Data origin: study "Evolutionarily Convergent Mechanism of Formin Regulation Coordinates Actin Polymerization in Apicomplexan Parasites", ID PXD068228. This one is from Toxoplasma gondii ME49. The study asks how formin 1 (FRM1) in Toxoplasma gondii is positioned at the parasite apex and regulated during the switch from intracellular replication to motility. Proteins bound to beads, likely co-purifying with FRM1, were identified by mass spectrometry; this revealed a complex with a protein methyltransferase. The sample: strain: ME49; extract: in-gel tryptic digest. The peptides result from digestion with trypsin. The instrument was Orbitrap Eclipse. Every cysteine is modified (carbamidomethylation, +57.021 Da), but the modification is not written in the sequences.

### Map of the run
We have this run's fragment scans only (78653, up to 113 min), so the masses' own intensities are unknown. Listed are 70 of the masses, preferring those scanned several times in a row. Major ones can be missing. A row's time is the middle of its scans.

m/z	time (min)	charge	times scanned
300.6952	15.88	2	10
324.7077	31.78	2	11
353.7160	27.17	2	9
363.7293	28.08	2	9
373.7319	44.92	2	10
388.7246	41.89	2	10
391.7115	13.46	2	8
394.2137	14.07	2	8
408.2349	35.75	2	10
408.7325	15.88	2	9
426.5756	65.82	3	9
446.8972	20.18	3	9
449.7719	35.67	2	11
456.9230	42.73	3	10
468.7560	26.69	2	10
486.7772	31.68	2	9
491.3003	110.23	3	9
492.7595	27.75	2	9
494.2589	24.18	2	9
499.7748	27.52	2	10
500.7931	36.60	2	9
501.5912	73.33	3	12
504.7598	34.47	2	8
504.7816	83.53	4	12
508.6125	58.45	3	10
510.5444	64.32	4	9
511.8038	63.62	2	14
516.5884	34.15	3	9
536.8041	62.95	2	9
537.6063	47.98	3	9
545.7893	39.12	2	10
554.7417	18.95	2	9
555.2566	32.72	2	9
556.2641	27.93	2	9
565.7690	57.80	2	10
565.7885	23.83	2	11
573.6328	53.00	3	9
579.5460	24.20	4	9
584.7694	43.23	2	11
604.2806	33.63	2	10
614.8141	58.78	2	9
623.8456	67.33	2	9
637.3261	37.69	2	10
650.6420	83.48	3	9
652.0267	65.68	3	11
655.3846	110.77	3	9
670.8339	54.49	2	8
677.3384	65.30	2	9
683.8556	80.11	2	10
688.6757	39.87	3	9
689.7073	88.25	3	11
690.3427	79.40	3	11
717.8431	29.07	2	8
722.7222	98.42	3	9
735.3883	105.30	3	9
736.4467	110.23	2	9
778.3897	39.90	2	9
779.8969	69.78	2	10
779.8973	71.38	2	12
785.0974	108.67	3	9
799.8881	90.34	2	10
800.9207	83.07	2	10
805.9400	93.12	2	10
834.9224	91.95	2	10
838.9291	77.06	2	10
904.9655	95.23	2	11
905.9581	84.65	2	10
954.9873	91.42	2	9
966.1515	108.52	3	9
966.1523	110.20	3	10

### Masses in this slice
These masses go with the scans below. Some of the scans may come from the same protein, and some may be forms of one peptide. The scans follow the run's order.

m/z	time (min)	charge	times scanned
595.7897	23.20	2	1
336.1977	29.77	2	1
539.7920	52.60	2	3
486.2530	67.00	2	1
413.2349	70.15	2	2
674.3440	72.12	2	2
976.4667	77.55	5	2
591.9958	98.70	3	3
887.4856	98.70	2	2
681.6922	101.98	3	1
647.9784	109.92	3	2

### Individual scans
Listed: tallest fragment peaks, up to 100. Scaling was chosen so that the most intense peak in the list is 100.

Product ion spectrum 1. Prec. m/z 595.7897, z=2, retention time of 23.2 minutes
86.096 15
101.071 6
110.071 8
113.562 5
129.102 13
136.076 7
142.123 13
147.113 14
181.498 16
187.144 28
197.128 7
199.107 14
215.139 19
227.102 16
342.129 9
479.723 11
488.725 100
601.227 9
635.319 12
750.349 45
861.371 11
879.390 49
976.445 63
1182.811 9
Assignments: 86.096 Imm-L/I, 101.071 Imm-Q, 129.102 y1-18, 147.113 y1, 187.144 a2, 197.128 b2-18, 199.107 int(TP), 215.139 b2, 227.102 int(PE), 342.129 int(PED), 479.723 y8-18(2+), 488.725 y8(2+), 601.227 int(PEDMQ), 635.319 y5, 750.349 y6, 861.371 y7-18, 879.390 y7, 976.445 y8
Matches:
* LTPEDMQTQK (99%)

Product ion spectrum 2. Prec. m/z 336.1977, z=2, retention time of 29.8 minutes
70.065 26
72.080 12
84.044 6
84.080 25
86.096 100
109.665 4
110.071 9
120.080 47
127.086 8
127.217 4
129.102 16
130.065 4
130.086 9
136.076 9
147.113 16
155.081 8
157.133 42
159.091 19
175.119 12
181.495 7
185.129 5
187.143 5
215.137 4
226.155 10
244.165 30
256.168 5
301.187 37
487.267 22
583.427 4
Assignments: 70.065 Imm-P, 84.080 Imm-K-17, 129.102 y1-18, 130.086 y1-17, 147.113 y1, 226.155 y2-18, 244.165 y2
Matches:
* KAGGNPK (30%)

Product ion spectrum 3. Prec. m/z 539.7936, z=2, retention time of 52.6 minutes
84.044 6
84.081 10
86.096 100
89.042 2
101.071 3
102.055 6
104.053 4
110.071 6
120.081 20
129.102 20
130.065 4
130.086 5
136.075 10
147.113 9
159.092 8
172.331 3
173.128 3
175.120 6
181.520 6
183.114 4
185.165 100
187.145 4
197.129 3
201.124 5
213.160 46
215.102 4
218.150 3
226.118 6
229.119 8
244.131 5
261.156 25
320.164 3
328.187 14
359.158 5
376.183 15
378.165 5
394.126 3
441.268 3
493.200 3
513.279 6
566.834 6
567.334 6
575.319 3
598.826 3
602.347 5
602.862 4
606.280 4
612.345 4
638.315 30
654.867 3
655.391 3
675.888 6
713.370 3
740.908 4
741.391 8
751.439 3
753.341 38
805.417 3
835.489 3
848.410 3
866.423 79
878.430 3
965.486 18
Assignments: 84.081 Imm-K-17, 86.096 Imm-L/I, 129.102 y1-18, 130.086 y1-17, 136.075 Imm-Y, 147.113 y1, 185.165 a2, 201.124 int(ID-28), 213.160 b2, 215.102 int(DV), 229.119 int(ID), 244.131 y2-17, 261.156 y2, 328.187 int(VID), 359.158 y3-17, 376.183 y3, 378.165 int(DVY), 441.268 b4, 638.315 y5, 753.341 y6, 848.410 y7-18, 866.423 y7, 965.486 y8
Matches:
* IVIDVYDNK (99%)

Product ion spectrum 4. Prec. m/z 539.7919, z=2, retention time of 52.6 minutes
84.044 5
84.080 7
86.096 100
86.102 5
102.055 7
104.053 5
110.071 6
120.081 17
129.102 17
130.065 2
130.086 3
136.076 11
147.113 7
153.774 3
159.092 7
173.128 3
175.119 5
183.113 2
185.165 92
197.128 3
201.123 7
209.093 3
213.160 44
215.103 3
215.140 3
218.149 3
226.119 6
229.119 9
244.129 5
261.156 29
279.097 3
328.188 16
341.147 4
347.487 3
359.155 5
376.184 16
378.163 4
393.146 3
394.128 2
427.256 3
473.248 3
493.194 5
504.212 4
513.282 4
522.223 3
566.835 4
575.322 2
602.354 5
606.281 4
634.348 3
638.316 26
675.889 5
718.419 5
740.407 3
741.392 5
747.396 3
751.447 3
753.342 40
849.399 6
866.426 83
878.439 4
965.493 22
Same precursor as scan 3 and at about the same time. Shared peaks include that scan's b2, y1, y2, y3, y5, y6, y7 and y8.
Assignments: 84.080 Imm-K-17, 86.096 Imm-L/I, 129.102 y1-18, 130.086 y1-17, 136.076 Imm-Y, 147.113 y1, 185.165 a2, 201.123 int(ID-28), 213.160 b2, 215.103 int(DV), 229.119 int(ID), 244.129 y2-17, 261.156 y2, 279.097 int(YD), 328.188 int(VID), 359.155 y3-17, 376.184 y3, 378.163 int(DVY), 427.256 int(VIDV), 493.194 int(DVYD), 522.223 y4-17, 638.316 y5, 753.342 y6, 849.399 y7-17, 866.426 y7, 965.493 y8
Matches:
* IVIDVYDNK (99%)

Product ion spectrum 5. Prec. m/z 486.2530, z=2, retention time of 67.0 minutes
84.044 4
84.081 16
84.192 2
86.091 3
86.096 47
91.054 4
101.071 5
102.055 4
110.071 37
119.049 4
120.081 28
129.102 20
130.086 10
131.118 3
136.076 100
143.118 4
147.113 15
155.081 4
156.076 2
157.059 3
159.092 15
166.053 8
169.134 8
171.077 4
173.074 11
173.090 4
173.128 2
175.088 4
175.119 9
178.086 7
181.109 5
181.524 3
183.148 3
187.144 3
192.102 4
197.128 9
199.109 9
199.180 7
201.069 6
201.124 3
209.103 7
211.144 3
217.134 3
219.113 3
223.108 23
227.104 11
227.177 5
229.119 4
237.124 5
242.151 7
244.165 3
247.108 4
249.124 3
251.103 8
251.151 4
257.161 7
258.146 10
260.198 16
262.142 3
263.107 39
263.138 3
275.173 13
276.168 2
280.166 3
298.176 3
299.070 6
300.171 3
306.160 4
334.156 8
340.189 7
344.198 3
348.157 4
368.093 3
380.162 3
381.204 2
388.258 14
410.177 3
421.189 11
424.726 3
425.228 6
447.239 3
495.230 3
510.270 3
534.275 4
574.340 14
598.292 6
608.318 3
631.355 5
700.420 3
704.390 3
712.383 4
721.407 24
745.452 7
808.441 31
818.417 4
Assignments: 84.044 Imm-Q-17, 84.081 Imm-K-17, 86.096 Imm-L/I, 101.071 Imm-Q, 120.081 Imm-F, 129.102 y1-18, 130.086 y1-17, 136.076 Imm-Y, 147.113 y1, 159.092 Imm-W, 223.108 a2, 242.151 int(LQ), 251.103 b2, 257.161 y2-18, 258.146 y2-17, 275.173 y2, 300.171 int(WL), 306.160 int(FW-28), 334.156 int(FW), 380.162 b3-18, 388.258 y3, 421.189 int(SFW), 447.239 int(FWL), 534.275 int(SFWL), 574.340 y4, 721.407 y5, 808.441 y6
Matches:
* YSFWLQK (99%)

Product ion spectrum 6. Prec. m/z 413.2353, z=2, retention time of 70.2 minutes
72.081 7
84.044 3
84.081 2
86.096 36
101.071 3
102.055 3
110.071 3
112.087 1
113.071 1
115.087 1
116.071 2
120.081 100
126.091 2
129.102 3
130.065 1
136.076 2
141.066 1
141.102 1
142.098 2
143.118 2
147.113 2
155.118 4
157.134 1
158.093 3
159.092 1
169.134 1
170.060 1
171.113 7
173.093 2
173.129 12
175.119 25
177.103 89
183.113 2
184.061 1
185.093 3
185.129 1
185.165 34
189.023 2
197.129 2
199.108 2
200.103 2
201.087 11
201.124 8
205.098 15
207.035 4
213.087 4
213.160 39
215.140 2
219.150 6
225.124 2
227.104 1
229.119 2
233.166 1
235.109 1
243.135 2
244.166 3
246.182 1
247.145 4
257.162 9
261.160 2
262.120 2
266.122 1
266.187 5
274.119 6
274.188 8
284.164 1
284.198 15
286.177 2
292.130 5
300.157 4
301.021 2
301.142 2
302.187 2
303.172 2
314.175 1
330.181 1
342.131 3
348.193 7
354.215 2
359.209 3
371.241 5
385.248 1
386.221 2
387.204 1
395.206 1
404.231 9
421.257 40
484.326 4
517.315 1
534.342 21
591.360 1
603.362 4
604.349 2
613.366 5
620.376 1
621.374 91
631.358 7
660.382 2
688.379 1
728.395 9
Assignments: 72.081 Imm-V, 86.096 Imm-L/I, 112.087 Imm-R-17, 120.081 Imm-F, 158.093 y1-17, 173.129 int(SL-28), 175.119 y1, 177.103 a2, 183.113 int(SL-18), 201.124 int(SL), 205.098 b2, 219.150 int(FV-28), 233.166 int(LF-28), 235.109 int(FS), 247.145 int(FV), 257.162 y2-17, 261.160 int(LF), 274.119 b3-18, 274.188 y2, 292.130 b3, 302.187 y5-18(2+), 330.181 int(FSL-18), 348.193 int(FSL), 387.204 b4-18, 404.231 precursor-18(2+), 421.257 y3, 517.315 y4-17, 534.342 y4, 603.362 y5-18, 604.349 y5-17, 621.374 y5
Matches:
* GFSLFVR (99%)

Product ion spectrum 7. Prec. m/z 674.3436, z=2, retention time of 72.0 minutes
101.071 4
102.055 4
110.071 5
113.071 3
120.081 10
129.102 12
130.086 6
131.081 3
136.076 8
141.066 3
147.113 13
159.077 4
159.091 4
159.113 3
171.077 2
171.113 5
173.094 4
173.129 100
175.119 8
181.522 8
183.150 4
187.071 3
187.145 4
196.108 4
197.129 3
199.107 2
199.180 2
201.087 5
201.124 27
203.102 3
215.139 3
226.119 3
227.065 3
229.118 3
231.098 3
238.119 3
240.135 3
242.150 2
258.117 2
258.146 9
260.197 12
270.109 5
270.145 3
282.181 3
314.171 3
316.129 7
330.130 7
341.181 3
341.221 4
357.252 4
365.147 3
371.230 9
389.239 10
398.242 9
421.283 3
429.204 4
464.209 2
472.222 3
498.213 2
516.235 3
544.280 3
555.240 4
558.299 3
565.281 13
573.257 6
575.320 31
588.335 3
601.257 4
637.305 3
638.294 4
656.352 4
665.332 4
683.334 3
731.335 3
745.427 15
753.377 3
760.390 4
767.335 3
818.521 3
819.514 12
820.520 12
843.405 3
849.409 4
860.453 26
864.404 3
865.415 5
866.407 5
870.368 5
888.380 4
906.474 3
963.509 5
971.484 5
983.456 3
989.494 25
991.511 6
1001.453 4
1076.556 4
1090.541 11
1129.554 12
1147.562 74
Assignments: 102.055 Imm-E, 129.102 y1-18, 130.086 y1-17, 131.081 int(GT-28), 141.066 int(GT-18), 147.113 y1, 159.077 int(GT), 159.091 Imm-W, 171.113 int(LG), 173.129 a2, 187.071 int(DA), 201.124 b2, 203.102 int(TE-28), 231.098 int(TE), 240.135 b3-18, 258.146 b3, 260.197 y2, 316.129 int(WE), 341.181 b4-18, 371.230 y3-18, 389.239 y3, 472.222 int(DAVW), 565.281 y10-18(2+), 575.320 y4, 665.332 precursor-18(2+), 745.427 y6, 860.453 y7, 971.484 y8-18, 989.494 y8, 1090.541 y9, 1129.554 y10-18, 1147.562 y10
Matches:
* SLGTEDAVWEIK (99%)

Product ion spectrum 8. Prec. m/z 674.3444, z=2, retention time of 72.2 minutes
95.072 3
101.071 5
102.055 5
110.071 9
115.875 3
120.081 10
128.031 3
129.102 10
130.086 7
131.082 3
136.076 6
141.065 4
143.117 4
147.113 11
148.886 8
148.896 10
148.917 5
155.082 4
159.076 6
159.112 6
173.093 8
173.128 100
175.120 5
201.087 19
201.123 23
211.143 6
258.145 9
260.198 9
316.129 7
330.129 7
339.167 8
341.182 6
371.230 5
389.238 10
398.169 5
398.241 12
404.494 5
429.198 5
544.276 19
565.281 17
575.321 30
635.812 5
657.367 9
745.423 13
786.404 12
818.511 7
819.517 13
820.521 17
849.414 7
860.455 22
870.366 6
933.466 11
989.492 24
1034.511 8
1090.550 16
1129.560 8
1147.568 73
The same precursor as scan 7 and at about the same time. The peaks in common include scan 7's y2, y3, y4, y6, y7, y8, y9 and y10.
Assignments: 102.055 Imm-E, 129.102 y1-18, 130.086 y1-17, 131.082 int(GT-28), 141.065 int(GT-18), 147.113 y1, 159.076 int(GT), 173.128 a2, 201.123 b2, 258.145 b3, 260.198 y2, 316.129 int(WE), 341.182 b4-18, 371.230 y3-18, 389.238 y3, 565.281 y10-18(2+), 575.321 y4, 657.367 y5-17, 745.423 y6, 860.455 y7, 989.492 y8, 1090.550 y9, 1129.560 y10-18, 1147.568 y10
Matches:
* SLGTEDAVWEIK (99%)
Further peaks fit a co-eluting peptide: AEEVVPPLLPPGK, charge 2, m/z 673.39; its peaks: 201.087 b2, 330.129 b3, 398.241 y4, 429.198 b4, 818.511 y8

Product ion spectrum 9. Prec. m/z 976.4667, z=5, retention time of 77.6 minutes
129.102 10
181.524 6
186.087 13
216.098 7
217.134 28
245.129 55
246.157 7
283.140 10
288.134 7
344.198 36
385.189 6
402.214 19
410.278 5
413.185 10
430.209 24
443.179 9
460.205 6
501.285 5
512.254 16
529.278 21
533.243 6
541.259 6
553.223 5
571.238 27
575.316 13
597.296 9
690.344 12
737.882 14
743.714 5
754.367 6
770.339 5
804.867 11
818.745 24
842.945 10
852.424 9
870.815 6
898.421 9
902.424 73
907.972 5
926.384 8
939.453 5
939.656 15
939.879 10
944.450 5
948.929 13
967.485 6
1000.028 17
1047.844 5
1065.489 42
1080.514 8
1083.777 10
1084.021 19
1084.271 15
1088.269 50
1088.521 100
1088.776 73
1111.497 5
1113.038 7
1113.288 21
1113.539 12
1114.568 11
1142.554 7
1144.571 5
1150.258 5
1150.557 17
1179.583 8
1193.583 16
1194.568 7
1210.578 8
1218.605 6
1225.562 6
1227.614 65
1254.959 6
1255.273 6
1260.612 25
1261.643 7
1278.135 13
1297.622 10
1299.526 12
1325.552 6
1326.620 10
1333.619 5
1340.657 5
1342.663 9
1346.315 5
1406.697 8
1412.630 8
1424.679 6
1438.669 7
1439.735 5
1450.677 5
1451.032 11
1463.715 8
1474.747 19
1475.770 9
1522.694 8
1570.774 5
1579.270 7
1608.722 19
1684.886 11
Assignments: -
Matches: not identified

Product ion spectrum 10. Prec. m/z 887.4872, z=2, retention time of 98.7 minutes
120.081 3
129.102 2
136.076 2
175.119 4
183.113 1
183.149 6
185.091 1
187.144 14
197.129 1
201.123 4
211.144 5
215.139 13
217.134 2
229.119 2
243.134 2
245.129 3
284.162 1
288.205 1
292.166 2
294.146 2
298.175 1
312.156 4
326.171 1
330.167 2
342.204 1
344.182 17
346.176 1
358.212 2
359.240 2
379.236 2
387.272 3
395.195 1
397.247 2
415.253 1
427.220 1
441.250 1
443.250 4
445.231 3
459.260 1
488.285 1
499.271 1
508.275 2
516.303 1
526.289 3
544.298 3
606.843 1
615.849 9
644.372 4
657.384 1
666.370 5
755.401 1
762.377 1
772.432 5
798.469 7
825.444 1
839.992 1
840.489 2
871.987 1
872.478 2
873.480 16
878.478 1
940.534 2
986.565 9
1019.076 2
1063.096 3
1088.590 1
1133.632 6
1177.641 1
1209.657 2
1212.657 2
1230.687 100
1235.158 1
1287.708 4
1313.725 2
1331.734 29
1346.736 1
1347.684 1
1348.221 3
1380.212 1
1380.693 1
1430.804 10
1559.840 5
Assignments: 120.081 Imm-F, 175.119 y1, 183.113 int(VT-18), 187.144 a2, 197.129 b2-18, 201.123 int(VT), 215.139 b2, 217.134 int(PF-28), 229.119 int(EV), 243.134 int(LE), 245.129 int(PF), 288.205 y2, 298.175 int(VTP), 312.156 int(EVT-18), 326.171 b3-18, 330.167 int(EVT), 342.204 int(LEV), 344.182 b3, 346.176 int(TPF), 358.212 int(PFL), 359.240 y3, 415.253 a4, 427.220 int(EVTP), 443.250 b4, 459.260 int(TPFL), 488.285 y4, 516.303 a5, 526.289 b5-18, 544.298 b5, 606.843 y11-18(2+), 615.849 y11(2+), 644.372 y6, 666.370 y12(2+), 755.401 y7-17, 772.432 y7, 873.480 y8, 986.565 y9, 1133.632 y10, 1230.687 y11, 1313.725 y12-18, 1331.734 y12, 1430.804 y13, 1559.840 y14
Matches:
* TLEVTPFLTQGVEALR (90%)

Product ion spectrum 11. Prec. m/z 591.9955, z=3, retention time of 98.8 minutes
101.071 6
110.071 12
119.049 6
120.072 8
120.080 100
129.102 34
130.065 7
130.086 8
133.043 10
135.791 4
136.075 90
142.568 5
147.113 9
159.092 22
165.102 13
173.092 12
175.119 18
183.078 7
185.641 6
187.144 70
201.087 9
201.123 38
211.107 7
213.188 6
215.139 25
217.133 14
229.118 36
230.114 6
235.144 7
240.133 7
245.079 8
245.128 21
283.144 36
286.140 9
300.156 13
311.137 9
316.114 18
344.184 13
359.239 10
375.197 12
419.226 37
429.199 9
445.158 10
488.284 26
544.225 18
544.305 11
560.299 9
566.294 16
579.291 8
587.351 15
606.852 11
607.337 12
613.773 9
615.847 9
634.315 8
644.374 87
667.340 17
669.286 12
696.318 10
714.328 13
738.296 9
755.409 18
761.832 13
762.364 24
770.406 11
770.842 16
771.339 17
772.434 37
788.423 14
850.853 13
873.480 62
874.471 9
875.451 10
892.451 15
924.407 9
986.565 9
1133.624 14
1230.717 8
Same neutral mass as scan 10, in a different charge state and at about the same time. The peaks in common include scan 10's y3, y4, y6, y7, y8, y9, y10 and y11(2+).
Assignments: 101.071 Imm-Q, 120.080 Imm-F, 173.092 int(EA-28), 175.119 y1, 183.078 int(EA-18), 187.144 a2, 201.087 int(EA), 201.123 int(VT), 211.107 int(EV-18), 215.139 b2, 217.133 int(PF-28), 229.118 int(EV), 230.114 int(TQ), 245.128 int(PF), 286.140 int(GVE), 300.156 int(VEA), 344.184 b3, 359.239 y3, 488.284 y4, 544.305 b5, 587.351 y5, 607.337 y11-17(2+), 615.847 y11(2+), 644.374 y6, 755.409 y7-17, 770.406 b7-18, 772.434 y7, 788.423 b7, 873.480 y8, 986.565 y9, 1133.624 y10
Matches:
* TLEVTPFLTQGVEALR (99%)

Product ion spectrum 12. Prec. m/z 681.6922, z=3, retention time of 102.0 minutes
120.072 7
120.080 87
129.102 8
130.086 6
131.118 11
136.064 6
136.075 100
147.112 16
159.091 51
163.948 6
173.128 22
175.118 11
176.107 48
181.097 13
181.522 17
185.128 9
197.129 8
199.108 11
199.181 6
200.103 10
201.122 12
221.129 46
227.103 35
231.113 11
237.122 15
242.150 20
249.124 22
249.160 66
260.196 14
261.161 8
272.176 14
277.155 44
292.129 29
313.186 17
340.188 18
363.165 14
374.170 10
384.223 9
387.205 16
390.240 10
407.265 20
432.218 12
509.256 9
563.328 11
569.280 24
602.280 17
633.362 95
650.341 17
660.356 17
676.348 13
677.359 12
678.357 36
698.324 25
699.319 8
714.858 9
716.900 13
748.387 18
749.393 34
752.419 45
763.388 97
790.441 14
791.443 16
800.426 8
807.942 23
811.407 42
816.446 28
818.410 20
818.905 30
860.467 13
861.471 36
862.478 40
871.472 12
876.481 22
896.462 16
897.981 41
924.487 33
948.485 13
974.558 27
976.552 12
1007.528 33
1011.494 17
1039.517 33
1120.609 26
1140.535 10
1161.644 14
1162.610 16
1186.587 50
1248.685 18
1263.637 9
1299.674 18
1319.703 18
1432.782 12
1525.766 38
Assignments: 120.080 Imm-F, 129.102 y1-18, 130.086 y1-17, 136.075 Imm-Y, 147.112 y1, 221.129 a2, 231.113 b2-18, 249.124 b2, 260.196 y2, 313.186 int(QAL), 363.165 int(YQA), 374.170 int(PEF), 384.223 int(QALA), 390.240 y3-17, 407.265 y3, 633.362 y5, 660.356 y11(2+), 716.900 y12(2+), 748.387 y6, 752.419 y13(2+), 807.942 y14-17(2+), 816.446 y14(2+), 818.905 b14(2+), 876.481 y7, 897.981 y15(2+), 1007.528 y8, 1120.609 y9, 1248.685 y10, 1319.703 y11, 1432.782 y12
Matches:
* FTYQALAQLMKDPEFLK (99%)

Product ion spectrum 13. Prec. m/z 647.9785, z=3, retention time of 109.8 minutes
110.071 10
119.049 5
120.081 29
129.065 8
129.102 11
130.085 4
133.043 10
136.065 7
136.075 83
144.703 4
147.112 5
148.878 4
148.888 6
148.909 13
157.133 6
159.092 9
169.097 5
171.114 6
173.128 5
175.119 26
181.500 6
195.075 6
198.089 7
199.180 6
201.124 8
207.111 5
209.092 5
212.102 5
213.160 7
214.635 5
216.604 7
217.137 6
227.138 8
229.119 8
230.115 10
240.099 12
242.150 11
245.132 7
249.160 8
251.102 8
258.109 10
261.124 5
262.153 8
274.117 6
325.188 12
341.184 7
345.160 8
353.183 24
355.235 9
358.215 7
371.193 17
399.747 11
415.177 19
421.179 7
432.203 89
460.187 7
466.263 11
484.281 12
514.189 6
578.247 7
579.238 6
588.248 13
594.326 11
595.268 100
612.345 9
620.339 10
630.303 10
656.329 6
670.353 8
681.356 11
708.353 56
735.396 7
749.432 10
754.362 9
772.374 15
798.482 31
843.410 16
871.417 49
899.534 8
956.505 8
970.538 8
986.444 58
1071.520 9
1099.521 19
Assignments: 133.043 Imm-C(cam), 136.075 Imm-Y, 175.119 y1, 201.124 int(LD-28), 216.604 y3(2+), 229.119 int(LD), 230.115 a2, 240.099 b2-18, 242.150 int(QL), 258.109 b2, 261.124 int(YP), 345.160 int(CAL), 353.183 b3-18, 355.235 int(QLL), 371.193 b3, 415.177 y3-17, 432.203 y3, 460.187 int(CALD), 466.263 b4-18, 484.281 b4, 578.247 y4-17, 594.326 b5-18, 595.268 y4, 612.345 b5, 708.353 y5, 754.362 b6-18, 772.374 b6, 843.410 b7, 871.417 y6, 956.505 b8, 986.444 y7, 1071.520 b9, 1099.521 y8
Matches:
* EQLLQCALDYLYPCR (99%)

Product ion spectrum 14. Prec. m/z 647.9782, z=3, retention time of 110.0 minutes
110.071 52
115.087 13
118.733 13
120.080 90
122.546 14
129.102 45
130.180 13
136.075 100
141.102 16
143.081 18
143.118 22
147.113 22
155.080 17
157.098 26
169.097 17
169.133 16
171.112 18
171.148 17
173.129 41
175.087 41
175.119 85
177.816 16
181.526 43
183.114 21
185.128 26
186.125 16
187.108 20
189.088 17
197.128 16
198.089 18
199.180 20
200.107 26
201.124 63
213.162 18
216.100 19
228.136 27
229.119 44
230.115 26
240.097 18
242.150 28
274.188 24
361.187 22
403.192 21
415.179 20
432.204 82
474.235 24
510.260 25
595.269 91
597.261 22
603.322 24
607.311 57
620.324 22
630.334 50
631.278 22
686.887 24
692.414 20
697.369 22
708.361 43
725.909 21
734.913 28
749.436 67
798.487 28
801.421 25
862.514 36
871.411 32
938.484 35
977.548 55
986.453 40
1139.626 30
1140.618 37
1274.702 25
The same precursor as scan 13 and at about the same time. Recurring here: that scan's y1, y3, y4, y5, y6 and y7.
Assignments: 136.075 Imm-Y, 175.119 y1, 230.115 a2, 240.097 b2-18, 415.179 y3-17, 432.204 y3, 595.269 y4, 708.361 y5, 871.411 y6, 938.484 b8-18, 986.453 y7
Matches:
* EQLLQCALDYLYPCR (90%)

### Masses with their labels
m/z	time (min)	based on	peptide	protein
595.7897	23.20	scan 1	LTPEDMQTQK	Transmembrane protein (S8F2H8)
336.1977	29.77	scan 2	KAGGNPK (only a guess)	Variable surface lipoprotein (S8EVK4), if the peptide is right
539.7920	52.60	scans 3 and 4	IVIDVYDNK	Variable surface lipoprotein (S8EVK4)
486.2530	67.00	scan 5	YSFWLQK	Variable surface lipoprotein (S8EVK4)
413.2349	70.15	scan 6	GFSLFVR	Variable surface lipoprotein (S8EVK4)
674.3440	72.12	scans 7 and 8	SLGTEDAVWEIK	Variable surface lipoprotein (S8EVK4)
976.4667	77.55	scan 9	no label	-
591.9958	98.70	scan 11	TLEVTPFLTQGVEALR	Transmembrane protein (S8F2H8)
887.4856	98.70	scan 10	TLEVTPFLTQGVEALR	Transmembrane protein (S8F2H8)
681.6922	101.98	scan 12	FTYQALAQLMKDPEFLK	Transmembrane protein (S8F2H8)
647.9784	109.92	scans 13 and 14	EQLLQCALDYLYPCR	Variable surface lipoprotein (S8EVK4)

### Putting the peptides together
- Scans 1, 10, 11 and 12: 3 peptides of Transmembrane protein (TGME49_206320, S8F2H8). These scans cover residues 60-69, 145-160 and 236-252 of its 294 residues.
- Scans 3, 4, 5, 6, 7, 8, 13 and 14: 5 peptides of Variable surface lipoprotein (TGME49_306350, S8EVK4). These scans cover residues 75-81, 150-164, 314-320, 394-402 and 418-429 of its 876 residues. Scan 2 may belong here too.